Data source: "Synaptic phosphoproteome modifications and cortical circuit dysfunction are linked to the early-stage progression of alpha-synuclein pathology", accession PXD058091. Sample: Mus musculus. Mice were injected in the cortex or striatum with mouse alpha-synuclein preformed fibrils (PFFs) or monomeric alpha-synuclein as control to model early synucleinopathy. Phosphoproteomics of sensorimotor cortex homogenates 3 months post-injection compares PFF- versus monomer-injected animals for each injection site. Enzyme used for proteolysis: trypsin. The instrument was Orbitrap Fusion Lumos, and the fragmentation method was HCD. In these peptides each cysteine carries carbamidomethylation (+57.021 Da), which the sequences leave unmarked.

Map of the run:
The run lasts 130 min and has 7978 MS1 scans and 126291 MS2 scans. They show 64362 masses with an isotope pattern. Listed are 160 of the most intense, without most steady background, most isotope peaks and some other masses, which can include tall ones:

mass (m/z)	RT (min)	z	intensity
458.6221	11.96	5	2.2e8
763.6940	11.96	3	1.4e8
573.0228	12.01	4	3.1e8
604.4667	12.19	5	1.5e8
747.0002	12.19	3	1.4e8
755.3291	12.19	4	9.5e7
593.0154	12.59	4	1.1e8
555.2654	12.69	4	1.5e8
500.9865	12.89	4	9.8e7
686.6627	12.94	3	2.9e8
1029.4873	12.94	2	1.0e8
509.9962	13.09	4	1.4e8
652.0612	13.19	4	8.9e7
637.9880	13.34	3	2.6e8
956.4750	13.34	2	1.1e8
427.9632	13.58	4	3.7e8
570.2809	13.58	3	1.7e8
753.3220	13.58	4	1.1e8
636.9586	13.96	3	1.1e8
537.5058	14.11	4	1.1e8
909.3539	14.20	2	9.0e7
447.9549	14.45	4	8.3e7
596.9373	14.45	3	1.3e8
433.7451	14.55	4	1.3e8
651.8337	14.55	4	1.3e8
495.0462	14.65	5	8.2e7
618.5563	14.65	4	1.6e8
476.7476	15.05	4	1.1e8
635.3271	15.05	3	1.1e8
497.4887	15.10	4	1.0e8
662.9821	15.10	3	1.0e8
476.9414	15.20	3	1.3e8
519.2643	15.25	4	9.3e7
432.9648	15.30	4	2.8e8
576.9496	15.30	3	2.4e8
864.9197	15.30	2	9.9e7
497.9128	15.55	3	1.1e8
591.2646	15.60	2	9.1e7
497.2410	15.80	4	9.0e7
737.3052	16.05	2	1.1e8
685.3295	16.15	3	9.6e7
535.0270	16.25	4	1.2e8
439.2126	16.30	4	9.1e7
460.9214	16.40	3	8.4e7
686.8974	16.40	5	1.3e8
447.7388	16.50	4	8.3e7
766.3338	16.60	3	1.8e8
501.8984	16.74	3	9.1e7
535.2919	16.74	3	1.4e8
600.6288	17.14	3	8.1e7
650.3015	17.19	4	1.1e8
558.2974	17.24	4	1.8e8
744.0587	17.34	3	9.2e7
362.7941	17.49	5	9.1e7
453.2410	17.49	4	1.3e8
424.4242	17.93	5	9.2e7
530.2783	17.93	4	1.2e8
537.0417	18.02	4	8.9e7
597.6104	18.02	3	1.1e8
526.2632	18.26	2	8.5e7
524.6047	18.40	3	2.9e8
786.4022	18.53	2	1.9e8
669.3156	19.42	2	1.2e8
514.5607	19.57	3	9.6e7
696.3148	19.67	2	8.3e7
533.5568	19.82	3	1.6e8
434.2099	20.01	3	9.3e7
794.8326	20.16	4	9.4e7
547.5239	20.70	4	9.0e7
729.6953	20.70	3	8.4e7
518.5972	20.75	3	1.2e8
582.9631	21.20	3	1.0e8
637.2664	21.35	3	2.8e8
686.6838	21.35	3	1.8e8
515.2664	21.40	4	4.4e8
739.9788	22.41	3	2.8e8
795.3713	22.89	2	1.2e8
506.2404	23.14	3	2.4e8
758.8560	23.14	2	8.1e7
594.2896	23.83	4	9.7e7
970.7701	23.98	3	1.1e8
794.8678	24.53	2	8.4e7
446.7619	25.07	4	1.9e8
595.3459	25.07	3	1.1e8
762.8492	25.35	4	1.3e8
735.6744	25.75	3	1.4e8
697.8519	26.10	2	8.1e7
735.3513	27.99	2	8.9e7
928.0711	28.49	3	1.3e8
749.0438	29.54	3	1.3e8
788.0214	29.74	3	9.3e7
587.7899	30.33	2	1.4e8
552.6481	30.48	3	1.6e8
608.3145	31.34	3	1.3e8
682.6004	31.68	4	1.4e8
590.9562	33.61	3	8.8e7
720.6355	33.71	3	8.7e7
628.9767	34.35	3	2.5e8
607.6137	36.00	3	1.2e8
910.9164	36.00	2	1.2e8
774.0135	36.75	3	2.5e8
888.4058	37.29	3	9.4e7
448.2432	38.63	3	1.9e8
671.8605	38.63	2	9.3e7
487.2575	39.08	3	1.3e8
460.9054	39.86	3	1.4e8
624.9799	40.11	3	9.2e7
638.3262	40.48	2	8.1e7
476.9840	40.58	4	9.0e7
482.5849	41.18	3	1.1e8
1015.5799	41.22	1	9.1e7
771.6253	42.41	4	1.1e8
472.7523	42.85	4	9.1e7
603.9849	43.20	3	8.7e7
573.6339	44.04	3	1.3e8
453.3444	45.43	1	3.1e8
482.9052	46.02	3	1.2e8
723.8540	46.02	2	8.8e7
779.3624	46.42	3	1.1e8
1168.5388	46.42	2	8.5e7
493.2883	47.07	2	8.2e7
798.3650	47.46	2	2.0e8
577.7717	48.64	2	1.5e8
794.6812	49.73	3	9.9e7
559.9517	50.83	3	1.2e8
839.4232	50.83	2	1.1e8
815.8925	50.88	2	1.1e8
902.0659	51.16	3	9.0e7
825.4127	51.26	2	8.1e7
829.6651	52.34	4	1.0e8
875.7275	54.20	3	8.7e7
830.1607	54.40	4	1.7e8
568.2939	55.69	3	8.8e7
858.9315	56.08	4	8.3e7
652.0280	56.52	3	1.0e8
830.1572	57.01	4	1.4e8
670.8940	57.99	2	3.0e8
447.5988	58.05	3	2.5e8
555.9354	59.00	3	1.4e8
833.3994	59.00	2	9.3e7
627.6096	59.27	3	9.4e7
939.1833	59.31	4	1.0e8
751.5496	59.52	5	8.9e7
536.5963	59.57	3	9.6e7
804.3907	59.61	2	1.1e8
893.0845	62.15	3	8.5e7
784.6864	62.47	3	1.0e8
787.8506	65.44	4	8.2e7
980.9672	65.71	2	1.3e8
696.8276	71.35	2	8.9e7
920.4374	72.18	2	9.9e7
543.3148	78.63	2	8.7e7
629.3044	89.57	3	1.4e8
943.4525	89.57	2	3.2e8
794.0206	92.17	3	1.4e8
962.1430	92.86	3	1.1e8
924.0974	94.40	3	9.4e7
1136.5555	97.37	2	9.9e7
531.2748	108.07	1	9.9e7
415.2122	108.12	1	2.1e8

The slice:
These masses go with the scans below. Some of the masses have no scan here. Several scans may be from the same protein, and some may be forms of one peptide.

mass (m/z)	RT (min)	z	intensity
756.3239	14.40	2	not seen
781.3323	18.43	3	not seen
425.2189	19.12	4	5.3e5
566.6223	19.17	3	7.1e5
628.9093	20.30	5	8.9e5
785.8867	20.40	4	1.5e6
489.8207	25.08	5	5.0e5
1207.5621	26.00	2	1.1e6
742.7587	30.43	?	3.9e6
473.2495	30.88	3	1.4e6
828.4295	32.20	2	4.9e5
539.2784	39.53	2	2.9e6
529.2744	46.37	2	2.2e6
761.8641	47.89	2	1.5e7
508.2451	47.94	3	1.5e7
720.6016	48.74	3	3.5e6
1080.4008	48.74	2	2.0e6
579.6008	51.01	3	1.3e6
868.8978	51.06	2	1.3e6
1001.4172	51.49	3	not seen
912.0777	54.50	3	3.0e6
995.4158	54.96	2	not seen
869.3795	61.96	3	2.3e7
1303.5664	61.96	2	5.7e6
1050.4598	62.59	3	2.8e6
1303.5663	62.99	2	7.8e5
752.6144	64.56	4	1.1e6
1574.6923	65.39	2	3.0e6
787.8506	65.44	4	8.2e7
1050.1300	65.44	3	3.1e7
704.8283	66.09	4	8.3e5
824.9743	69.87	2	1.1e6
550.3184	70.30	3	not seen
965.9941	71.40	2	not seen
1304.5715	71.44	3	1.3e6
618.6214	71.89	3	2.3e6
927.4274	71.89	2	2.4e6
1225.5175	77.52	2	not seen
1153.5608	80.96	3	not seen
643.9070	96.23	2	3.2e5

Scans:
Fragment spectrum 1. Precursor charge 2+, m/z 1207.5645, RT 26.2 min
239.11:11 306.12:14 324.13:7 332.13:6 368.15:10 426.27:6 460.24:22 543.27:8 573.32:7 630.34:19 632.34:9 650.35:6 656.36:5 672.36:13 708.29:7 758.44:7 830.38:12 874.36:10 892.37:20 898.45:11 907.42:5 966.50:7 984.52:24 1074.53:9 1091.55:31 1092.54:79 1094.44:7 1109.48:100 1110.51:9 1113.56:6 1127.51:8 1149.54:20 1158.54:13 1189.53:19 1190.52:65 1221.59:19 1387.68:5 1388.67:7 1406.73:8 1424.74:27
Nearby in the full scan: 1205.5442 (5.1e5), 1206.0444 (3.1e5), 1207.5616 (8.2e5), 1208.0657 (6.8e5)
First choice: HTEPNETT(ph)PLTEPEKGPVETK, 75%; or HTEPNET(ph)TPLTEPEKGPVETK, 10%
Source protein: a variant or close relative of Neural cell adhesion molecule 1 (Ncam1, P13595)
Fragment matches for the first candidate:
239.11: b2+
368.15: b3+
573.32: y5+
630.34: y6+
708.29: b6+
758.44: y7+
892.37: b8-H3PO4+
984.52: y9+
1113.56: y10+
1406.73: y13-H2O+
1424.74: y13+

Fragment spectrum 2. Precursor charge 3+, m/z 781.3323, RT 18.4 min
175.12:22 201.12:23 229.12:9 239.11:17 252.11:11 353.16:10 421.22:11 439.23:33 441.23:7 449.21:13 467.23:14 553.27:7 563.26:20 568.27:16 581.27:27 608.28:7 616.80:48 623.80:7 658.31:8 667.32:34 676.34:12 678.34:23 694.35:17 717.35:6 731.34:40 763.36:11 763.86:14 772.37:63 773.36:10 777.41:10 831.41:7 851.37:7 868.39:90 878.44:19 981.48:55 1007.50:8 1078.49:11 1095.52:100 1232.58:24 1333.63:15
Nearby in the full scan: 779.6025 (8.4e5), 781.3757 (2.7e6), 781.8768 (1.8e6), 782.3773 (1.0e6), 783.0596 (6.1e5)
First choice: no peptide assigned

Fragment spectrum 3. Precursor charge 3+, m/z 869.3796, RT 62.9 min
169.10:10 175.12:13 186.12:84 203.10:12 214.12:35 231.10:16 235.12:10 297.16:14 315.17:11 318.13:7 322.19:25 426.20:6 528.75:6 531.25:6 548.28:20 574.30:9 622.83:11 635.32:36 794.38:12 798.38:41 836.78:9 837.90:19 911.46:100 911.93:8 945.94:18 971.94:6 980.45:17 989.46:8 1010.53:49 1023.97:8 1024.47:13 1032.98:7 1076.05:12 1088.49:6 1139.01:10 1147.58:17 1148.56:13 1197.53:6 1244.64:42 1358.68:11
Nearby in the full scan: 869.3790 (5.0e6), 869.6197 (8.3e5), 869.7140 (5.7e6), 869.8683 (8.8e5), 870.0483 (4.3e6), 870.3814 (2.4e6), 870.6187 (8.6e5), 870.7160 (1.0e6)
First choice: NVTESSS(ph)FSGGDNPHVLYSPEFR, 90%; or NVTESS(ph)SFSGGDNPHVLYSPEFR, 5%
Source protein: Myelin-associated glycoprotein (Mag, P20917)
Fragment matches for the first candidate:
175.12: y1+
186.12: a2+
203.10: TE-CO internal
214.12: b2+
231.10: TE internal
235.12: PH internal
297.16: b3-H2O+
315.17: b3+
318.13: TES internal
322.19: y2+
426.20: b4-H2O+
531.25: y4-NH3+
548.28: y4+
574.30: y9++
622.83: y10++
635.32: y5+
794.38: y14++
798.38: y6+
837.90: y15++
911.46: y7+
945.94: y17-H3PO4++
989.46: y18-H3PO4++
1010.53: y8+
1032.98: y19-H3PO4++
1147.58: y9+
1244.64: y10+
1358.68: y11+

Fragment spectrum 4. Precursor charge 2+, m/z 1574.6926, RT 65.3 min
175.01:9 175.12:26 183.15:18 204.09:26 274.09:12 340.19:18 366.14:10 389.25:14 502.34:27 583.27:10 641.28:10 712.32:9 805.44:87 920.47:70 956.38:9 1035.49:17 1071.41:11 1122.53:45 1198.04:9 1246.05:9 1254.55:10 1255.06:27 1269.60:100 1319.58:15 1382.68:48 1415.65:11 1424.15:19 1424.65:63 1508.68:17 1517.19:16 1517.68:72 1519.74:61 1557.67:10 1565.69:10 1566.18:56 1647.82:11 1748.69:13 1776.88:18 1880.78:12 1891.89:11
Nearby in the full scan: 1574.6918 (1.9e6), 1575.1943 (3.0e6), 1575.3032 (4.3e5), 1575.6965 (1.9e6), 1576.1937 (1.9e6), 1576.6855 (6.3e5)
First choice: DGEPIENEEEDDEKHIFSDDSSELTIR, 99%
Source protein: Neural cell adhesion molecule 1 (Ncam1, P13595)
Fragment matches:
175.12: y1+
340.19: EPI internal
389.25: y3+
502.34: y4+
583.27: PIENE internal
641.28: b6+
712.32: PIENEE internal
805.44: y7+
920.47: y8+
1035.49: y9+
1122.53: y10+
1246.05: y21-NH3++
1254.55: y21++
1255.06: y21++ isotope
1269.60: y11+
1382.68: y12+
1424.15: y24++
1424.65: y24++ isotope
1519.74: y13+
1565.69: prec-H2O++
1566.18: prec-NH3++
1647.82: y14+
1748.69: b15-H2O+
1776.88: y15+
1891.89: y16+

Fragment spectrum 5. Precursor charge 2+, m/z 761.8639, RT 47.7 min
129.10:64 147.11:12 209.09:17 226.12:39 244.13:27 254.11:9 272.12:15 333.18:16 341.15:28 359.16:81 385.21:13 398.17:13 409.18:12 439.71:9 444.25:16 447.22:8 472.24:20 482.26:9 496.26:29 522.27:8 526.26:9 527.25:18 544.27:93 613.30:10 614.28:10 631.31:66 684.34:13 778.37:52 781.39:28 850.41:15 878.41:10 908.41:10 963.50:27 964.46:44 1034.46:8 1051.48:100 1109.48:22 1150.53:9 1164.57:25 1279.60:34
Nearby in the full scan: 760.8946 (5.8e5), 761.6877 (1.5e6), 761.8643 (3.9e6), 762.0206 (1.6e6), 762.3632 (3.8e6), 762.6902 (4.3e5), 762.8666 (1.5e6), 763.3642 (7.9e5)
First choice: DKDISWFSPNGEK, 99%
Source protein: Neural cell adhesion molecule 1 (Ncam1, P13595)
Fragment matches:
129.10: y1-H2O+
147.11: y1+
226.12: b2-H2O+
244.13: b2+
333.18: y3+
341.15: b3-H2O+
359.16: b3+
398.17: PNGE internal
444.25: a4+
447.22: y4+
472.24: b4+
526.26: y5-H2O+
527.25: y5-NH3+
544.27: y5+
613.30: y6-H2O+
614.28: y6-NH3+
631.31: y6+
778.37: y7+
964.46: y8+
1034.46: y9-NH3+
1051.48: y9+
1164.57: y10+
1279.60: y11+

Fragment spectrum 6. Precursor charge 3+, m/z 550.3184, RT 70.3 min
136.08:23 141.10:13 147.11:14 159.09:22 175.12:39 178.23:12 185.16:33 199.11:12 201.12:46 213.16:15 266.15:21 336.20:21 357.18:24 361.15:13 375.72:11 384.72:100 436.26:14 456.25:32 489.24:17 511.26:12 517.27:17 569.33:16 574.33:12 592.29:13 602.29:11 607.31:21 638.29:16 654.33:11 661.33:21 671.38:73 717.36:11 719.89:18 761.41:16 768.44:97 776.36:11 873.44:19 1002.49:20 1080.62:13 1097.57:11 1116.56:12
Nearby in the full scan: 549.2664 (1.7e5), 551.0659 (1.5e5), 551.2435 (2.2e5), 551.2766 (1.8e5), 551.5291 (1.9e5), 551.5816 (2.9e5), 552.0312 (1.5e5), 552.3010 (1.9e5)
First choice: DIQVIVNVPPTVQAR, 99%
Source protein: Neural cell adhesion molecule 1 (Ncam1, P13595)
Fragment matches:
175.12: y1+
185.16: VI-CO internal
199.11: PT internal
201.12: a2+
213.16: VI internal
336.20: y6++
357.18: b3+
384.72: y7++
456.25: b4+
569.33: b5+
574.33: y5+
671.38: y6+
768.44: y7+
1080.62: y10+

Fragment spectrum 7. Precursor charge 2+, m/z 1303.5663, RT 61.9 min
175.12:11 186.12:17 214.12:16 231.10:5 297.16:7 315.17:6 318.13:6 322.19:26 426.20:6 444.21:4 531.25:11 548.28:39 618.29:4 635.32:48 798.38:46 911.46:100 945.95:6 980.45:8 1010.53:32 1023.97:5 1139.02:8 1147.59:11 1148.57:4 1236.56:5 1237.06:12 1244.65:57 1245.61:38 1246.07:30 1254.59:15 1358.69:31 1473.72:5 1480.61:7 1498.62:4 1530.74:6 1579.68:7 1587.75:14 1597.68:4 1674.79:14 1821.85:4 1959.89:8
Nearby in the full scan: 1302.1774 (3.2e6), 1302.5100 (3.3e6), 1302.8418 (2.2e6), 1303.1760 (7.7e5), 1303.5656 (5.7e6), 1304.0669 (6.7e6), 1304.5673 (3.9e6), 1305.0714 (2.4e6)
The same neutral mass as scan 3, in a different charge state. Recurring here: that scan's y4+, y5+, y6+, y7+, y8+, y9+, y10+ and y11+.
First choice: NVTESSS(ph)FSGGDNPHVLYSPEFR, 75%; or NVTESS(ph)SFSGGDNPHVLYSPEFR, 15%; or NVTES(ph)SSFSGGDNPHVLYSPEFR, 10%
Source protein: Myelin-associated glycoprotein (Mag, P20917)
Fragment matches for the first candidate:
175.12: y1+
186.12: a2+
214.12: b2+
231.10: TE internal
297.16: b3-H2O+
315.17: b3+
318.13: TES internal
322.19: y2+
426.20: b4-H2O+
444.21: b4+
548.28: y4+
618.29: y5-NH3+
635.32: y5+
798.38: y6+
911.46: y7+
945.95: y17-H3PO4++
1010.53: y8+
1147.59: y9+
1244.65: y10+
1358.69: y11+
1473.72: y12+
1498.62: b15-H3PO4+
1530.74: y13+
1587.75: y14+
1597.68: b16-H3PO4+
1674.79: y15+
1821.85: y16+

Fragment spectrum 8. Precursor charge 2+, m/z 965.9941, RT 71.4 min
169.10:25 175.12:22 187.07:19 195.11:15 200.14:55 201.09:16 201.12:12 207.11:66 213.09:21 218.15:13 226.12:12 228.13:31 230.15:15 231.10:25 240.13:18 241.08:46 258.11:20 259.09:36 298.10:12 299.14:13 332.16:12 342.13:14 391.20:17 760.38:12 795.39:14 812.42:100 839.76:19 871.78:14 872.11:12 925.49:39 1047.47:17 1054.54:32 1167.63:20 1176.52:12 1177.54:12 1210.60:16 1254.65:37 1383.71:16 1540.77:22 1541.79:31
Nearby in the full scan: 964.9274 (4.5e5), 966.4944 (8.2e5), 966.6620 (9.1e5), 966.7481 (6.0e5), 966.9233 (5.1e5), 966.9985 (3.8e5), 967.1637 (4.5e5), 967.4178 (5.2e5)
First choice: NLYGTQSLELPFQGAHR, 99%
Source protein: Myelin-associated glycoprotein (Mag, P20917)
Fragment matches:
175.12: y1+
200.14: a2+
201.12: SL internal
228.13: b2+
391.20: b3+
795.39: y7-NH3+
812.42: y7+
925.49: y8+
1054.54: y9+
1167.63: y10+
1254.65: y11+
1540.77: y14+

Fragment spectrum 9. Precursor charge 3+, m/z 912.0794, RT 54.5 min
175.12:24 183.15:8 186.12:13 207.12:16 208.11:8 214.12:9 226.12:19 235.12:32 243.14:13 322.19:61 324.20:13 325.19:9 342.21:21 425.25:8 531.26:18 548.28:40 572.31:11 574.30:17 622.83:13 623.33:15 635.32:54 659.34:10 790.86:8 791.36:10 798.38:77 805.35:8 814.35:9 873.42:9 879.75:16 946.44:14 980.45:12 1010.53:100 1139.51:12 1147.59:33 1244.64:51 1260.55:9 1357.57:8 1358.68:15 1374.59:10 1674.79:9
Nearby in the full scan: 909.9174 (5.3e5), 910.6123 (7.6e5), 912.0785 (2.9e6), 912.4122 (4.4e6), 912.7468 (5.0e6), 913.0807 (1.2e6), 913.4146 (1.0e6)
Relative to scan 3, this peptide measures about 128.10 Da heavier. Shared peaks include scan 3's y5+, y6+, y8+, y9+, y9++, y10+, y10++ and y11+. Moved by the same mass: that scan's b2+ to 342.21 (b3+ here).
First choice: KNVTESS(ph)SFSGGDNPHVLYSPEFR, 50%; or KNVTESSS(ph)FSGGDNPHVLYSPEFR, 30%; or KNVTES(ph)SSFSGGDNPHVLYSPEFR, 10%; or KNVTESSSFS(ph)GGDNPHVLYSPEFR, 5%
Source protein: Myelin-associated glycoprotein (Mag, P20917)
Fragment matches for the first candidate:
175.12: y1+
186.12: NV-CO internal
207.12: PH-CO internal
214.12: NV internal
226.12: y3++
235.12: PH internal
243.14: b2+
322.19: y2+
324.20: b3-H2O+
325.19: b3-NH3+
342.21: b3+
425.25: b4-H2O+
531.26: y4-NH3+
548.28: y4+
572.31: b5+
574.30: y9++
622.83: y10++
623.33: y10++ isotope
635.32: y5+
659.34: b6+
798.38: y6+
946.44: y17-NH3++
1010.53: y8+
1147.59: y9+
1244.64: y10+
1358.68: y11+
1674.79: y15+

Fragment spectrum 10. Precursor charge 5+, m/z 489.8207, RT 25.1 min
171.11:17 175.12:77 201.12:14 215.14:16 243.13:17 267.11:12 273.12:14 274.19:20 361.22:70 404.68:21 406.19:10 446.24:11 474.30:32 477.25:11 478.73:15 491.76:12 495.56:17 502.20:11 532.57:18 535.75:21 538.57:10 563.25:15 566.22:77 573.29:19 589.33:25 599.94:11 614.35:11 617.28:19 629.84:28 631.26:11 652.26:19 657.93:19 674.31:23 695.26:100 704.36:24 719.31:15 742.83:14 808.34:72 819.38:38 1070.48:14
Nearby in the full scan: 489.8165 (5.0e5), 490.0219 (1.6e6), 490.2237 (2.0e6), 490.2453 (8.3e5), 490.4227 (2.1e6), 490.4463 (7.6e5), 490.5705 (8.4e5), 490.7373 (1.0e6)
First choice: CTKEEAIEHNYGGHDDDLSVR, 99%
Source protein: Ubiquitin carboxyl-terminal hydrolase 7 (Usp7, Q6A4J8)
Fragment matches:
175.12: y1+
201.12: LS internal
215.14: IE-CO internal
243.13: IE internal
267.11: EH internal
274.19: y2+
361.22: y3+
474.30: y4+
478.73: y8++
495.56: y13+++
502.20: b4-NH3+
535.75: y10++
538.57: y14+++
589.33: y5+
599.94: y16+++
617.28: y11++
657.93: b17+++
674.31: y12++
704.36: y6+
719.31: b6+
742.83: y13++
819.38: y7+
1070.48: y10+
Probably mixed in: GLLECCAR [z=2] - b2+ 171.11, y3+ 406.19, y4+ 566.22, y5+ 695.26, y6+ 808.34

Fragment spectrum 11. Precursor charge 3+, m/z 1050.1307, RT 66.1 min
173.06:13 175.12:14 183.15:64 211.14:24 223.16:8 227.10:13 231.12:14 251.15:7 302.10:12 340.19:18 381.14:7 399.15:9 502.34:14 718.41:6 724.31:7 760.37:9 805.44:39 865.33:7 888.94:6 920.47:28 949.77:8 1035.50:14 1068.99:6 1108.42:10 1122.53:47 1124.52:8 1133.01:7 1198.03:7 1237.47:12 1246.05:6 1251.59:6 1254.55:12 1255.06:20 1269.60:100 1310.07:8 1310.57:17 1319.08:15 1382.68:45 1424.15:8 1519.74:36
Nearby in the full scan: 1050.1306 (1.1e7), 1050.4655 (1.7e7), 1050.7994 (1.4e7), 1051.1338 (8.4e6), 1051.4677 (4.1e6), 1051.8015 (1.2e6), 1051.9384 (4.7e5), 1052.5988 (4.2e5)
The same neutral mass as scan 4, at another charge. The peaks in common include that scan's y8+, y9+, y10+, y11+, y12+, y13+, y21++ and y24++.
First choice: DGEPIENEEEDDEKHIFSDDSSELTIR, 99%
Source protein: Neural cell adhesion molecule 1 (Ncam1, P13595)
Fragment matches:
173.06: b2+
175.12: y1+
183.15: PI-CO internal
211.14: PI internal
223.16: HI-CO internal
227.10: EP internal
251.15: HI internal
302.10: b3+
340.19: EPI internal
381.14: b4-H2O+
399.15: b4+
502.34: y4+
718.41: y6+
760.37: y13++
805.44: y7+
888.94: y15++
920.47: y8+
949.77: y24+++
1035.50: y9+
1122.53: y10+
1133.01: y19++
1246.05: y21-NH3++
1251.59: y11-H2O+
1254.55: y21++
1255.06: y21++ isotope
1269.60: y11+
1310.07: y22-H2O++
1310.57: y22-NH3++
1319.08: y22++
1382.68: y12+
1424.15: y24++
1519.74: y13+

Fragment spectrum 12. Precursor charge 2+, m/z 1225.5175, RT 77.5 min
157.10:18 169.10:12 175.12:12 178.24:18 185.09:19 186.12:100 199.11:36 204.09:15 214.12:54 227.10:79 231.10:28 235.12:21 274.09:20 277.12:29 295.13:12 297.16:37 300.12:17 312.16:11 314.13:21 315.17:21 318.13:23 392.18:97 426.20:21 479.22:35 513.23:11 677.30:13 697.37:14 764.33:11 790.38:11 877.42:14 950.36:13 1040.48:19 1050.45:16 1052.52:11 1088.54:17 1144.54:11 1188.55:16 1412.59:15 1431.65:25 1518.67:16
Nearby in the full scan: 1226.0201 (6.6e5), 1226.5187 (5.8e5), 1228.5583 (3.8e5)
First choice: NVTESSS(ph)FSGGDNPHVLYSPEF, 35%; or NVTESS(ph)SFSGGDNPHVLYSPEF, 25%; or NVTES(ph)SSFSGGDNPHVLYSPEF, 25%
Source protein: Myelin-associated glycoprotein (Mag, P20917), if the peptide is right
Fragment matches for the first candidate:
157.10: SP-CO internal
185.09: SP internal
186.12: a2+
199.11: PE-CO internal
214.12: b2+
227.10: PE internal
231.10: TE internal
235.12: PH internal
277.12: y2-H2O+
295.13: y2+
297.16: b3-H2O+
300.12: TES-H2O internal
314.13: SPE internal
315.17: b3+
318.13: TES internal
392.18: y3+
426.20: b4-H2O+
479.22: y4+
513.23: b5-H2O+
697.37: PHVLYS internal
1088.54: y9+
1431.65: y13+
1518.67: y14+

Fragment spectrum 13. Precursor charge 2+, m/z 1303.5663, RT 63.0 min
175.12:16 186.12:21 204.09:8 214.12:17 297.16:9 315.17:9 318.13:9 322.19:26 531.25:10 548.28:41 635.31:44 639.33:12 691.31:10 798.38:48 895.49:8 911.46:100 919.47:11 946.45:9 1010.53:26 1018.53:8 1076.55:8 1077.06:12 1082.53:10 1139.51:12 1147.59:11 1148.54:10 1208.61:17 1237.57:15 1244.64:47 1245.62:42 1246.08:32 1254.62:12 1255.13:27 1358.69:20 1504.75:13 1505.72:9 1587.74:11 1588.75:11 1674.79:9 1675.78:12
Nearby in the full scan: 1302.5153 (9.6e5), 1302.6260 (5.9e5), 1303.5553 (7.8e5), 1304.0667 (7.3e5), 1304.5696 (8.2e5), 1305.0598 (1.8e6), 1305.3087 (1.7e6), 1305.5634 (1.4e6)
First choice: NVTESS(ph)SFSGGDNPHVLYSPEFR, 35%; or NVTESSS(ph)FSGGDNPHVLYSPEFR, 30%; or NVTES(ph)SSFSGGDNPHVLYSPEFR, 25%
Source protein: Myelin-associated glycoprotein (Mag, P20917)
Fragment matches for the first candidate:
175.12: y1+
186.12: a2+
214.12: b2+
297.16: b3-H2O+
315.17: b3+
318.13: TES internal
322.19: y2+
548.28: y4+
635.31: y5+
798.38: y6+
911.46: y7+
946.45: y17-NH3++
1010.53: y8+
1147.59: y9+
1244.64: y10+
1358.69: y11+
1587.74: y14+
1588.75: y14+ isotope
1674.79: y15+
1675.78: y15+ isotope

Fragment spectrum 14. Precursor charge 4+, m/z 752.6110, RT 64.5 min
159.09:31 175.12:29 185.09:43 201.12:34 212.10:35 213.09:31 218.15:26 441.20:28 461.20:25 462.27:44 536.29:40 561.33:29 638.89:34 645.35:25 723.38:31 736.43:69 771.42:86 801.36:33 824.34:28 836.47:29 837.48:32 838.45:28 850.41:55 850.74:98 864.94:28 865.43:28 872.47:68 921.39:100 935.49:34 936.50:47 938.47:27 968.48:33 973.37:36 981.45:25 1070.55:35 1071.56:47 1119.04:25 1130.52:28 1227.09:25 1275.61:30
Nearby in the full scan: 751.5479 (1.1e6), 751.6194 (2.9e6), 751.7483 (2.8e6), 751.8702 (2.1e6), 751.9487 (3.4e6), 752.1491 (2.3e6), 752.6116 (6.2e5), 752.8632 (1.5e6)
First choice: AATTNPSQGEDLKMDEGN(deam)FKTPDIDLAK, 45%
Source protein: Neural cell adhesion molecule 1 (Ncam1, P13595), if the peptide is right
Fragment matches:
201.12: y2-NH3+
218.15: y2+
771.42: y7+
850.41: y23+++
850.74: y23+++ isotope
872.47: y8+
968.48: y17++
1119.04: y20++

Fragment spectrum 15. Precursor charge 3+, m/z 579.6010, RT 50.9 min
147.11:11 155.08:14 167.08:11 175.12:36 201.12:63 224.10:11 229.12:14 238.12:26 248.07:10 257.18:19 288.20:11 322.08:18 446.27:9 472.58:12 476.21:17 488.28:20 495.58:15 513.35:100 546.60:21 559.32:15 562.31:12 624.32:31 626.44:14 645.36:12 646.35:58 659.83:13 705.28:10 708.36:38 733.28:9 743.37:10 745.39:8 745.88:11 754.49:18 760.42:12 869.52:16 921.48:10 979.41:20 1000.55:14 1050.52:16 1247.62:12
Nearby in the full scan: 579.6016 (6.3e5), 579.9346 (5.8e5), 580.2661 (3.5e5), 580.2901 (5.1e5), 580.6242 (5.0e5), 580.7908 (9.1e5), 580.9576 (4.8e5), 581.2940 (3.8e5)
First choice: GPS(ph)PASCMDQLPIKR, 99%
Source protein: Synaptotagmin-11 (Syt11, Q9R0N3)
Fragment matches:
155.08: b2+
175.12: y1+
224.10: b3-H3PO4+
248.07: SC internal
257.18: y4++
322.08: b3+
472.58: y12+++
513.35: y4+
624.32: y10++
626.44: y5+
659.83: y11++
708.36: y12++
754.49: y6+
869.52: y7+
1000.55: y8+
1247.62: y10+

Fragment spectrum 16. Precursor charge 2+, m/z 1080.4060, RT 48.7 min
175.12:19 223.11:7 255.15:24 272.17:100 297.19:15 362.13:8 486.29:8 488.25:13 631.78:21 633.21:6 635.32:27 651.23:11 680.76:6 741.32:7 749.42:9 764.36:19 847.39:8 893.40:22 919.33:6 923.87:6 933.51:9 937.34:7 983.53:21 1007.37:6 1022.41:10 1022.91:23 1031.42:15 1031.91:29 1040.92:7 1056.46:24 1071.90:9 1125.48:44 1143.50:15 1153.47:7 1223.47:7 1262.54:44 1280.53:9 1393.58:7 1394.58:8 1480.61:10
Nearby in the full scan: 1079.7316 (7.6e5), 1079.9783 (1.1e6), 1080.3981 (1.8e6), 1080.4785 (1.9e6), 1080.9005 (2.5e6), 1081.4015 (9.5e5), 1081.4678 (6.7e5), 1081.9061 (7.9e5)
First choice: ESYSDSMHS(ph)YEEFSEPR, 99%
Source protein: Protein unc-13 homolog A (Unc13a, Q4KUS2)
Fragment matches:
175.12: y1+
255.15: y2-NH3+
272.17: y2+
362.13: b3-H2O+
488.25: y4+
631.78: y10-H3PO4++
635.32: y5+
651.23: b6-H2O+
680.76: y10++
764.36: y6+
893.40: y7+
919.33: b8-H2O+
937.34: b8+
1007.37: y16-NH3++
1031.42: prec-H3PO4++
1031.91: prec-H3PO4++ isotope
1056.46: y8+
1125.48: y9-H3PO4+
1223.47: y9+
1262.54: y10-H3PO4+
1393.58: y11-H3PO4+
1394.58: y11-H3PO4+ isotope
1480.61: y12-H3PO4+

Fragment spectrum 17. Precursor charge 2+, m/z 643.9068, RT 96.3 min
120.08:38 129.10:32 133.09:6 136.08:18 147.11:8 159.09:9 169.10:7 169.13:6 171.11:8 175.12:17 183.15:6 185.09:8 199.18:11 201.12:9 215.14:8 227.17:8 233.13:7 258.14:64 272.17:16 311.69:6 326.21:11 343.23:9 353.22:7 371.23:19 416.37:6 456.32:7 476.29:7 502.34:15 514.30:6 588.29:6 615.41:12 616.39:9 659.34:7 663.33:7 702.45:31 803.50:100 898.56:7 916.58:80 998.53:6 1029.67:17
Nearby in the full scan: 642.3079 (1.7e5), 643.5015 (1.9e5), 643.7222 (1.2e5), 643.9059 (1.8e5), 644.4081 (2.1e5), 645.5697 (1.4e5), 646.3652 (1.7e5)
First choice: SGLLLTSILTIR, 99%
Source protein: Myelin-associated glycoprotein (Mag, P20917)
Fragment matches:
171.11: GL internal
175.12: y1+
199.18: LL-CO internal
201.12: SI internal
215.14: LT internal
227.17: LL internal
258.14: b3+
343.23: a4+
353.22: b4-H2O+
371.23: b4+
502.34: y4+
615.41: y5+
702.45: y6+
803.50: y7+
898.56: b9+
916.58: y8+
1029.67: y9+

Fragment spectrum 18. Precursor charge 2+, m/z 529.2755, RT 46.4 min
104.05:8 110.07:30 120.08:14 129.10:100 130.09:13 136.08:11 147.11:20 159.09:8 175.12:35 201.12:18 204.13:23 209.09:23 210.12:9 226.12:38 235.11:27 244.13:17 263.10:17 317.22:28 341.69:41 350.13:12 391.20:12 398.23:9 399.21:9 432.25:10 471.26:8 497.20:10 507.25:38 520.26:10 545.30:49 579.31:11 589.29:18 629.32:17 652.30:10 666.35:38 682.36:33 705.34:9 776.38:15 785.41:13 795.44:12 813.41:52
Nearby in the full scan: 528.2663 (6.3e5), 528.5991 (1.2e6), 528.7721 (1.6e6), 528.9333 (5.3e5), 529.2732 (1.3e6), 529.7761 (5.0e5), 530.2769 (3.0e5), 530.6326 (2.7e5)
First choice: DKFSFDLGK picked at isotope +1, 90%; or DFLHGALER, 5%
Source protein: Peptidyl-prolyl cis-trans isomerase FKBP4 (Fkbp4, P30416)
Fragment matches for the first candidate:
120.08: immonium F
129.10: y1-H2O+
130.09: y1-NH3+
147.11: y1+
204.13: y2+
226.12: b2-H2O+
244.13: b2+
317.22: y3+
350.13: SFD internal
391.20: b3+
432.25: y4+
471.26: y8++
497.20: FSFD internal
520.26: prec-NH3++
579.31: y5+
666.35: y6+
813.41: y7+

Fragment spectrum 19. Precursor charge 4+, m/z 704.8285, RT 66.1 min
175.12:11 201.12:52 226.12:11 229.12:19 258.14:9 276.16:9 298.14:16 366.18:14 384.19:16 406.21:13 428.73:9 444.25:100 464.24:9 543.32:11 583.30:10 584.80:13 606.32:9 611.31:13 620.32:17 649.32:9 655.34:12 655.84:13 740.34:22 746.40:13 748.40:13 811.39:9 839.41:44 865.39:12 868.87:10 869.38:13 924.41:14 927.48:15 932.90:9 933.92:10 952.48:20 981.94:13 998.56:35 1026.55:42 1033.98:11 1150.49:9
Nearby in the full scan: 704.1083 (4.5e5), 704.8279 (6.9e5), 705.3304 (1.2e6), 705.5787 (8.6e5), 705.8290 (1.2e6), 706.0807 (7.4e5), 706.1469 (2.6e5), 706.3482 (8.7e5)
First choice: DLLTHCVIQDDLDKDCSNMVPAEK, 90%
Source protein: Acyl-coenzyme A thioesterase 11 (Acot11, Q8VHQ9)
Fragment matches:
201.12: a2+
229.12: b2+
258.14: y2-H2O+
276.16: y2+
298.14: PAE internal
444.25: y4+
543.32: y5+
740.34: b6+
839.41: b7+
868.87: y15++
869.38: y15++ isotope
932.90: y16++
952.48: b8+
1150.49: y10+

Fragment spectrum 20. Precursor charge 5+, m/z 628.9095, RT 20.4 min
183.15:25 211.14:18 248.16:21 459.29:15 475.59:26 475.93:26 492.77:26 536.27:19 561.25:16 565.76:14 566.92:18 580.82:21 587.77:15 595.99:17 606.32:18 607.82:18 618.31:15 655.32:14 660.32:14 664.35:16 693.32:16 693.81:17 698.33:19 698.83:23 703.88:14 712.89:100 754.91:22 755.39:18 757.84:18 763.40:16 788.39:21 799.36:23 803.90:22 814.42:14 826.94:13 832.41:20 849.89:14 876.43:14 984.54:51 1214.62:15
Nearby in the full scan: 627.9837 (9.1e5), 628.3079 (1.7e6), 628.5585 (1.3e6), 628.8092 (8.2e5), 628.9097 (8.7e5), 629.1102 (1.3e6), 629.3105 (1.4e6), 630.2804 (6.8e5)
First choice: TPNHDGGKHTEPNETTPLTEPEKGPVETK, 90%
Source protein: a variant or close relative of Neural cell adhesion molecule 1 (Ncam1, P13595)
Fragment matches:
183.15: PL-CO internal
211.14: PL internal
248.16: y2+
475.59: y13+++
475.93: y13+++ isotope
492.77: y9++
587.77: b11++
607.82: y11++
664.35: y12++
693.32: b13++
693.81: b13++ isotope
703.88: y13-H2O++
712.89: y13++
757.84: b14++
763.40: y14++
799.36: b15-H2O++
984.54: y9+
1214.62: y11+

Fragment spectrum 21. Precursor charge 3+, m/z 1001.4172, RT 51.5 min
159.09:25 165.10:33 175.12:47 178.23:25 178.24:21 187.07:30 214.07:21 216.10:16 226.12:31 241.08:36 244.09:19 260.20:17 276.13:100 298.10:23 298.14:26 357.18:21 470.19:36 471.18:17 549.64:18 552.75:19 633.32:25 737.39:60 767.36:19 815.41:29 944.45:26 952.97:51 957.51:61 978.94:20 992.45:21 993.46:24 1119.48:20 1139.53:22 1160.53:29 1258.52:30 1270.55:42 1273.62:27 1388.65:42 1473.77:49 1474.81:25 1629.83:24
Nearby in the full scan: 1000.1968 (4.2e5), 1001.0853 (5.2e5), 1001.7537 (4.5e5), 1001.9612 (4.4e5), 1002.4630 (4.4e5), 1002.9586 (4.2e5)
First choice: no reliable match

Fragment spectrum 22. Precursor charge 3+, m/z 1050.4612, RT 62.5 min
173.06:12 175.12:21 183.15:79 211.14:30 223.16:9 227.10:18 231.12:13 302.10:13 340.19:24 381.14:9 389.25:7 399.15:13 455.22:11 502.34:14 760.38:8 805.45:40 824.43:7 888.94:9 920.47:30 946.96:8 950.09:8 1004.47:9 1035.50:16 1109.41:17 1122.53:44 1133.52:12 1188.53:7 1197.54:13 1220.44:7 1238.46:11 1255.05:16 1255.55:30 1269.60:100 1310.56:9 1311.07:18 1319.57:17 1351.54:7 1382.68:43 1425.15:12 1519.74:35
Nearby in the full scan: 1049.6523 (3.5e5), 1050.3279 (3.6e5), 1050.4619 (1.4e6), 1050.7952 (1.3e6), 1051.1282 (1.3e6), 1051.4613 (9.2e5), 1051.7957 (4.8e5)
Compared with scan 4, the neutral mass is about 0.99 Da heavier. Shared peaks include that scan's y4+, y7+, y8+, y9+, y10+, y11+, y12+ and y13+. Moved by the same mass, divided by the ion's charge: that scan's y21++ to 1255.05.
First choice: DGEPIEN(deam)EEEDDEKHIFSDDSSELTIR, 65%
Source protein: Neural cell adhesion molecule 1 (Ncam1, P13595), if the peptide is right
Fragment matches:
173.06: b2+
175.12: y1+
183.15: PI-CO internal
211.14: PI internal
227.10: EP internal
302.10: b3+
340.19: EPI internal
381.14: b4-H2O+
389.25: y3+
399.15: b4+
455.22: PIEN(deam) internal
502.34: y4+
760.38: y13++
805.45: y7+
824.43: y14++
888.94: y15++
920.47: y8+
950.09: y24+++
1035.50: y9+
1122.53: y10+
1188.53: y20-H2O++
1197.54: y20++
1255.05: y21++
1255.55: y21++ isotope
1269.60: y11+
1310.56: y22-H2O++
1311.07: y22-NH3++
1319.57: y22++
1382.68: y12+
1519.74: y13+

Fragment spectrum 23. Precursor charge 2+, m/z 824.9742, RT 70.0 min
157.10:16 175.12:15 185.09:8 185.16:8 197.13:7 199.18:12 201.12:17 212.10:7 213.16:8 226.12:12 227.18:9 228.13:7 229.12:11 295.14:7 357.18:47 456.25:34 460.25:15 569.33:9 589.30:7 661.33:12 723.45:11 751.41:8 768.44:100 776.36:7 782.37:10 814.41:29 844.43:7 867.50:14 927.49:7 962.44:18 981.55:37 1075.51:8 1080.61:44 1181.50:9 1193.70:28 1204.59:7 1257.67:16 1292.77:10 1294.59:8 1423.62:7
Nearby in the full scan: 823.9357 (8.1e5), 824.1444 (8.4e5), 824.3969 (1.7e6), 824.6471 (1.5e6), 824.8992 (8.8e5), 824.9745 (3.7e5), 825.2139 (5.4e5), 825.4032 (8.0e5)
Same neutral mass as scan 6, in a different charge state and at about the same time. Recurring here: that scan's b3+, b4+, b5+, y1+, y7+ and y10+.
First choice: DIQVIVNVPPTVQAR, 99%
Source protein: Neural cell adhesion molecule 1 (Ncam1, P13595)
Fragment matches:
175.12: y1+
185.16: VI-CO internal
197.13: VP internal
201.12: a2+
213.16: VI internal
228.13: QV internal
229.12: b2+
357.18: b3+
456.25: b4+
569.33: b5+
751.41: y7-NH3+
768.44: y7+
867.50: y8+
981.55: y9+
1080.61: y10+
1193.70: y11+
1292.77: y12+

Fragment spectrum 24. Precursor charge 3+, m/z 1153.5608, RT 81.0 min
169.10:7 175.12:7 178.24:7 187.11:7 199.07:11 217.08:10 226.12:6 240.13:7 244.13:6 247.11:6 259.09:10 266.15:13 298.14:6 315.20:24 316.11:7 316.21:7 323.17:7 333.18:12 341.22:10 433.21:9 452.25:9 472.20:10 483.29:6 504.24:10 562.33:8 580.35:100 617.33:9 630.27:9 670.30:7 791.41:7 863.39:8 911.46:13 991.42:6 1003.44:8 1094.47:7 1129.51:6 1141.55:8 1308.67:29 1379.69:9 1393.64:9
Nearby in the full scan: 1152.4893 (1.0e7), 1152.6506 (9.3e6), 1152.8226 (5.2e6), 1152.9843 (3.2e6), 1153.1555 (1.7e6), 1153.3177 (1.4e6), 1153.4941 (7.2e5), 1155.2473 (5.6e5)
First choice: DVFAALGS(ph)PAPATGASGQASELAPSTADSAVPPAPAK picked at isotope +1, 55%
Source protein: a variant or close relative of Neural cell adhesion molecule 1 (Ncam1, P13595), if the peptide is right
Fragment matches:
169.10: PA internal
187.11: a2+
199.07: SE-H2O internal
217.08: SE internal
240.13: APA internal
266.15: PAP internal
315.20: y3+
433.21: b4+
472.20: PSTAD internal
483.29: y5+
504.24: b5+
580.35: y6+
617.33: b6+
911.46: b10-H3PO4+
991.42: b10-H2O+
1308.67: y14+

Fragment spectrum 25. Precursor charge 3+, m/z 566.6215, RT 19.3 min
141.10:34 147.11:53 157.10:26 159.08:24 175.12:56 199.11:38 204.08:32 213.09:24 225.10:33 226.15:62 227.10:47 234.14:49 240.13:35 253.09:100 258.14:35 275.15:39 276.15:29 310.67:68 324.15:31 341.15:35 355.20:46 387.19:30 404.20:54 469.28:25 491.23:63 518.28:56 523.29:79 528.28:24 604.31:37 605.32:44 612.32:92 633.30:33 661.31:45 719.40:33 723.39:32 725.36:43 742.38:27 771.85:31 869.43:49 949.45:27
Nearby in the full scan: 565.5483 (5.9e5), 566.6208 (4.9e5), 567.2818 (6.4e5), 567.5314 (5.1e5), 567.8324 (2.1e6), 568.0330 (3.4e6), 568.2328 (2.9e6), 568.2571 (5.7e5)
First choice: DHLDKKEDLISPCK, 90%
Source protein: Rho-associated protein kinase 1 (Rock1, P70335)
Fragment matches:
147.11: y1+
225.10: a2+
253.09: b2+
404.20: y3+
491.23: y4+
528.28: y13+++
604.31: y5+
723.39: y12++

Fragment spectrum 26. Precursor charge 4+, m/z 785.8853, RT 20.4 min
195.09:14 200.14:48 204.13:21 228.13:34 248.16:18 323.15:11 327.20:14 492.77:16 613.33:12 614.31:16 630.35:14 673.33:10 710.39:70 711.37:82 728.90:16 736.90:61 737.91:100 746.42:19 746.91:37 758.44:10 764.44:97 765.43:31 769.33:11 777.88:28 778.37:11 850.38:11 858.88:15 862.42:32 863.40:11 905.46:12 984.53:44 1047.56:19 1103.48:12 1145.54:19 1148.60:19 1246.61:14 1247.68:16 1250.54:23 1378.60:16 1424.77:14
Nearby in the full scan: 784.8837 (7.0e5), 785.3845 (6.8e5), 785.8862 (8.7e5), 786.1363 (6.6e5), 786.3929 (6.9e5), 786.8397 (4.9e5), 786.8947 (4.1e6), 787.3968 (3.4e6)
The same neutral mass as scan 20, at another charge and at about the same time. The peaks in common include scan 20's y2+, y9+ and y9++.
First choice: TPNHDGGKHTEPNETTPLTEPEKGPVETK, 60%
Source protein: a variant or close relative of Neural cell adhesion molecule 1 (Ncam1, P13595), if the peptide is right
Fragment matches:
248.16: y2+
492.77: y9++
630.35: y6+
758.44: y7+
850.38: b16-NH3++
858.88: b16++
984.53: y9+
1424.77: y13+
Probably mixed in: GHQFSCVCLHGDR [z=2] - b2+ 195.09, b3+ 323.15, y9+ 1103.48, y10+ 1250.54, y11+ 1378.60

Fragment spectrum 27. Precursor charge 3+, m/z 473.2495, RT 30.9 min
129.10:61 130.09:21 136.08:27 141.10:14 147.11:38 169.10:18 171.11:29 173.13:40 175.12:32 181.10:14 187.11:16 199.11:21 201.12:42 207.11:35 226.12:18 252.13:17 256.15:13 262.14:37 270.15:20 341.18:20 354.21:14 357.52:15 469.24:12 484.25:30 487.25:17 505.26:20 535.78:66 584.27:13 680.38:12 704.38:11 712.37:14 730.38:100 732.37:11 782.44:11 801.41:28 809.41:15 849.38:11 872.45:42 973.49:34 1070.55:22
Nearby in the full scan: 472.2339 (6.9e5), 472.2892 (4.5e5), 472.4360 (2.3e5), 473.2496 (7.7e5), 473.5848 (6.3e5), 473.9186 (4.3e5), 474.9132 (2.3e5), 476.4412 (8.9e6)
First choice: ISFPTAAPQKDDK, 99%
Source protein: Protein unc-13 homolog A (Unc13a, Q4KUS2)
Fragment matches:
129.10: y1-H2O+
130.09: y1-NH3+
141.10: AP-CO internal
147.11: y1+
169.10: AP internal
171.11: PT-CO internal
173.13: a2+
181.10: PT-H2O internal
199.11: PT internal
201.12: b2+
226.12: PQ internal
252.13: PTA-H2O internal
262.14: y2+
270.15: PTA internal
341.18: PTAA internal
354.21: PQK internal
357.52: y10+++
469.24: PQKD internal
487.25: y9++
505.26: y4+
535.78: y10++
712.37: y6-H2O+
730.38: y6+
801.41: y7+
872.45: y8+
973.49: y9+
1070.55: y10+

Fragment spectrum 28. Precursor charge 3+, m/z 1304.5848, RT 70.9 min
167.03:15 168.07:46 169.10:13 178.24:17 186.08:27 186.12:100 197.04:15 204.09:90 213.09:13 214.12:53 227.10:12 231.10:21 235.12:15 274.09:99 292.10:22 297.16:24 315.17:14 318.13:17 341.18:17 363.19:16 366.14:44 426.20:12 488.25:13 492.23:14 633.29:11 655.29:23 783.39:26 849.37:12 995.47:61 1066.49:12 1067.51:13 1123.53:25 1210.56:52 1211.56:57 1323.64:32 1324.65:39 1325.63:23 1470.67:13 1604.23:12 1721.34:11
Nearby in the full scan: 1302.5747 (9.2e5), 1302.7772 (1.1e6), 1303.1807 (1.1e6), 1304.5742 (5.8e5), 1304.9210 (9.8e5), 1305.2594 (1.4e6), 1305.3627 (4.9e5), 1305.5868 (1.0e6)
First choice: NVTESSSFSGGDNPHVLYS(ph)PEFRISGAPDKYESEK picked at isotope +1, 40%; or NVTESS(ph)SFSGGDNPHVLYSPEFRISGAPDKYESEK picked at isotope +1, 10%; or NVTESSS(ph)FSGGDNPHVLYSPEFRISGAPDKYESEK picked at isotope +1, 10%; or NVTESSSFS(ph)GGDNPHVLYSPEFRISGAPDKYESEK picked at isotope +1, 10%
Source protein: Myelin-associated glycoprotein (Mag, P20917), if the peptide is right
Fragment matches for the first candidate:
169.10: AP internal
186.12: a2+
213.09: PD internal
214.12: b2+
227.10: PE internal
231.10: TE internal
235.12: PH internal
297.16: b3-H2O+
315.17: b3+
318.13: TES internal
341.18: PDK internal
363.19: y3+
426.20: b4-H2O+
492.23: y4+
633.29: PDKYE internal
655.29: y5+
783.39: y6+
995.47: y8+
1123.53: y10+
1210.56: y11+
1211.56: y11+ isotope
1323.64: y12+
1324.65: y12+ isotope

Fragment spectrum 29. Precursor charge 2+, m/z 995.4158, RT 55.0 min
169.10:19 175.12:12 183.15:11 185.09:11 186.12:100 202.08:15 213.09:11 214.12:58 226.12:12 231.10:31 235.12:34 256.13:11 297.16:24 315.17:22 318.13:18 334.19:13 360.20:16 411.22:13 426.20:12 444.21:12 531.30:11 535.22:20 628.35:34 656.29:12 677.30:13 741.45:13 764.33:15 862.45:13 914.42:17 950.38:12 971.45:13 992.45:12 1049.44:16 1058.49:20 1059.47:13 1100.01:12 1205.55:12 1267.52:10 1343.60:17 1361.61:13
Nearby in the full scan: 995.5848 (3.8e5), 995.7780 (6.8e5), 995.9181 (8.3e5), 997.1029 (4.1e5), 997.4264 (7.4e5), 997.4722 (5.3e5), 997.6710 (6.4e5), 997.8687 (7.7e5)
First choice: NVTESSS(ph)FSGGDNPHVLY, 45%; or NVTESS(ph)SFSGGDNPHVLY, 40%; or NVTES(ph)SSFSGGDNPHVLY, 10%
Source protein: Myelin-associated glycoprotein (Mag, P20917)
Fragment matches for the first candidate:
186.12: a2+
202.08: SGG internal
213.09: TE-H2O internal
214.12: b2+
231.10: TE internal
235.12: PH internal
297.16: b3-H2O+
315.17: b3+
318.13: TES internal
334.19: PHV internal
426.20: b4-H2O+
444.21: b4+
628.35: y5+
914.42: y8+
971.45: y9+
1058.49: y10+
1205.55: y11+
1361.61: y13-H3PO4+

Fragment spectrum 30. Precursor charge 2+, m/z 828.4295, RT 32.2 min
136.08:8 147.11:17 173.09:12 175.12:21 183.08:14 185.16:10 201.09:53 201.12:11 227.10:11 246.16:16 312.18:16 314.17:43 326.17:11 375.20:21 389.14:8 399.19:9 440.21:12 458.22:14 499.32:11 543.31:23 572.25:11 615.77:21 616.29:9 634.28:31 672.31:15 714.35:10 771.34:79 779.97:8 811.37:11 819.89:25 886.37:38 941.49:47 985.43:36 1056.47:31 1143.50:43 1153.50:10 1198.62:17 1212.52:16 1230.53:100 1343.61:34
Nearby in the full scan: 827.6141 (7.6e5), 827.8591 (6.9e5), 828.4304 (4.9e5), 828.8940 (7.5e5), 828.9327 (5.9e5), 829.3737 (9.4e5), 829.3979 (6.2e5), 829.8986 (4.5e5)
First choice: DDKVSAVPTEAPEVAK, 90%
Source protein: Protein unc-13 homolog A (Unc13a, Q4KUS2)
Fragment matches:
147.11: y1+
201.12: y2-NH3+
440.21: b4-H2O+
458.22: b4+
543.31: y5+
616.29: b6+
941.49: y9+
1198.62: y12+
Probably mixed in: EALLSSAVDHGSDEAR [z=2] - y1+ 175.12, b2+ 201.09, y2+ 246.16, b3+ 314.17, y3+ 375.20, y6+ 634.28, y7+ 771.34, y9+ 985.43, y10+ 1056.47, y11+ 1143.50, y12+ 1230.53, y13+ 1343.61

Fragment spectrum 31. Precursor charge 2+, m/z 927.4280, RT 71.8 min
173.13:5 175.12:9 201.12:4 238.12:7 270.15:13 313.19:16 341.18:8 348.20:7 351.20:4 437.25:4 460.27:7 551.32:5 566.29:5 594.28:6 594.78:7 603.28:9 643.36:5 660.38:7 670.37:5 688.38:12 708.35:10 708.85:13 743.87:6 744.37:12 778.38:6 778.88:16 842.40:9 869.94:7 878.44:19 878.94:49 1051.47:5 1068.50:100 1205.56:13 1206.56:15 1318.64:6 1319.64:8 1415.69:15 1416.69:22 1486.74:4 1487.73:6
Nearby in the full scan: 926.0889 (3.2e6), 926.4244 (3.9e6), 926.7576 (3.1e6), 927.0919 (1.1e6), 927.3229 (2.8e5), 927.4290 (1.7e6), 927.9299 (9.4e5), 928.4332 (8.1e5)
First choice: SLS(ph)APLHPEFEEVYR, 98%
Source protein: Coiled-coil domain-containing protein 92 (Ccdc92, Q8VDN4)
Fragment matches:
173.13: a2+
175.12: y1+
201.12: b2+
270.15: b3-H3PO4+
341.18: b4-H3PO4+
348.20: PLH internal
437.25: y3+
551.32: b6-H3PO4+
566.29: y4+
594.28: y9-H2O++
594.78: y9-H2O++ isotope
603.28: y9++
688.38: b7-H3PO4+
708.35: y11++
708.85: y11++ isotope
743.87: y12++
778.38: y13-H3PO4++
842.40: y6+
878.44: prec-H3PO4++
1051.47: y8-NH3+
1068.50: y8+
1205.56: y9+
1206.56: y9+ isotope
1318.64: y10+
1319.64: y10+ isotope
1415.69: y11+
1416.69: y11+ isotope
1486.74: y12+

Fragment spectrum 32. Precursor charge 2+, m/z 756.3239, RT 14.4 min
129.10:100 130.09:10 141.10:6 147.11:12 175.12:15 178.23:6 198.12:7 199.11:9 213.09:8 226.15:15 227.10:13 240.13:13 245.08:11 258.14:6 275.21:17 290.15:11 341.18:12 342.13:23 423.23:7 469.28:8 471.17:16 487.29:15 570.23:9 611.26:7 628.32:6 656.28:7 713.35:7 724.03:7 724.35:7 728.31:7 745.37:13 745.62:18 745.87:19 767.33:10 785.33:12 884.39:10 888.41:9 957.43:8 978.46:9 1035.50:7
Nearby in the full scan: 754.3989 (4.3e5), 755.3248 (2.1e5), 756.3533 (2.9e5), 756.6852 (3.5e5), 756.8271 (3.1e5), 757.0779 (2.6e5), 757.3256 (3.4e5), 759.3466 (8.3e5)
First choice: no reliable match

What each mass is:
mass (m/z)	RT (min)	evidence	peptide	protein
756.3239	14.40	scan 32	unlabelled	-
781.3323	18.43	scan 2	unlabelled	-
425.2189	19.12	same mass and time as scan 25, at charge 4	DHLDKKEDLISPCK	Rock1
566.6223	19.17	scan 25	DHLDKKEDLISPCK	Rock1
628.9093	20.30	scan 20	TPNHDGGKHTEPNETTPLTEPEKGPVETK	a variant or close relative of Ncam1
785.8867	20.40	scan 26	TPNHDGGKHTEPNETTPLTEPEKGPVETK (uncertain)	a variant or close relative of Ncam1, if the peptide is right
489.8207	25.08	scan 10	CTKEEAIEHNYGGHDDDLSVR	Usp7
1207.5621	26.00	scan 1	HTEPNETT(ph)PLTEPEKGPVETK (site uncertain)	a variant or close relative of Ncam1
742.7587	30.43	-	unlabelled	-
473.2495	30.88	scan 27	ISFPTAAPQKDDK	Unc13a
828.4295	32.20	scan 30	DDKVSAVPTEAPEVAK	Unc13a
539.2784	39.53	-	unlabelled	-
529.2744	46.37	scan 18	DKFSFDLGK picked at isotope +1	Fkbp4
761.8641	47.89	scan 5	DKDISWFSPNGEK	Ncam1
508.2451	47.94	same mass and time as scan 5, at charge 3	DKDISWFSPNGEK	Ncam1
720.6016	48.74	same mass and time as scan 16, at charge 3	ESYSDSMHS(ph)YEEFSEPR	Unc13a
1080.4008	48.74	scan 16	ESYSDSMHS(ph)YEEFSEPR	Unc13a
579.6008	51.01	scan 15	GPS(ph)PASCMDQLPIKR	Syt11
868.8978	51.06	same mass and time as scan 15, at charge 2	GPS(ph)PASCMDQLPIKR	Syt11
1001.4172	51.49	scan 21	unlabelled	-
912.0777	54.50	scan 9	KNVTESS(ph)SFSGGDNPHVLYSPEFR (site uncertain)	Mag
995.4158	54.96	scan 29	NVTESSS(ph)FSGGDNPHVLY (site uncertain)	Mag
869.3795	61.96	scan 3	NVTESSS(ph)FSGGDNPHVLYSPEFR (site uncertain)	Mag
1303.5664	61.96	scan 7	NVTESSS(ph)FSGGDNPHVLYSPEFR (site uncertain)	Mag
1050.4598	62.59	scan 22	DGEPIEN(deam)EEEDDEKHIFSDDSSELTIR (uncertain)	Ncam1, if the peptide is right
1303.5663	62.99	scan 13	NVTESS(ph)SFSGGDNPHVLYSPEFR (site uncertain)	Mag
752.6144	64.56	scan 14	AATTNPSQGEDLKMDEGN(deam)FKTPDIDLAK (only a guess)	Ncam1, if the peptide is right
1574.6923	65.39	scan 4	DGEPIENEEEDDEKHIFSDDSSELTIR	Ncam1
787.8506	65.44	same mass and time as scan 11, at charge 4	DGEPIENEEEDDEKHIFSDDSSELTIR	Ncam1
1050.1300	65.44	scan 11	DGEPIENEEEDDEKHIFSDDSSELTIR	Ncam1
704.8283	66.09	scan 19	DLLTHCVIQDDLDKDCSNMVPAEK	Acot11
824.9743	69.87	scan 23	DIQVIVNVPPTVQAR	Ncam1
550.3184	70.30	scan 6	DIQVIVNVPPTVQAR	Ncam1
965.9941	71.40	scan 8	NLYGTQSLELPFQGAHR	Mag
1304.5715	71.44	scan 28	NVTESSSFSGGDNPHVLYS(ph)PEFRISGAPDKYESEK picked at isotope +1 (only a guess)	Mag, if the peptide is right
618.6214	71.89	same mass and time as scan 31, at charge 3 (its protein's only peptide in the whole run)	SLS(ph)APLHPEFEEVYR	Ccdc92 (rests on one peptide)
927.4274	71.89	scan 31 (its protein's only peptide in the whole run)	SLS(ph)APLHPEFEEVYR	Ccdc92 (rests on one peptide)
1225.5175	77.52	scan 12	NVTESSS(ph)FSGGDNPHVLYSPEF (only a guess)	Mag, if the peptide is right
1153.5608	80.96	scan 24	DVFAALGS(ph)PAPATGASGQASELAPSTADSAVPPAPAK picked at isotope +1 (uncertain)	a variant or close relative of Ncam1, if the peptide is right
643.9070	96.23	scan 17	SGLLLTSILTIR	Mag

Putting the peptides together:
- Scans 1, 4, 5, 6, 11, 20 and 23: 5 peptides of Neural cell adhesion molecule 1 (Ncam1, P13595) or of its close relatives. Scans 14, 22, 24 and 26 may belong here too.
- Scans 3, 7, 8, 9, 13, 17 and 29: 5 peptides of Myelin-associated glycoprotein (Mag, P20917). These scans cover residues 466-477, 492-508 and 540-563 of its 627 residues. Scans 12 and 28 may belong here too.
- Scans 16, 27 and 30: 3 peptides of Protein unc-13 homolog A (Unc13a, Q4KUS2). These scans cover residues 236-252 and 384-409 of its 1712 residues.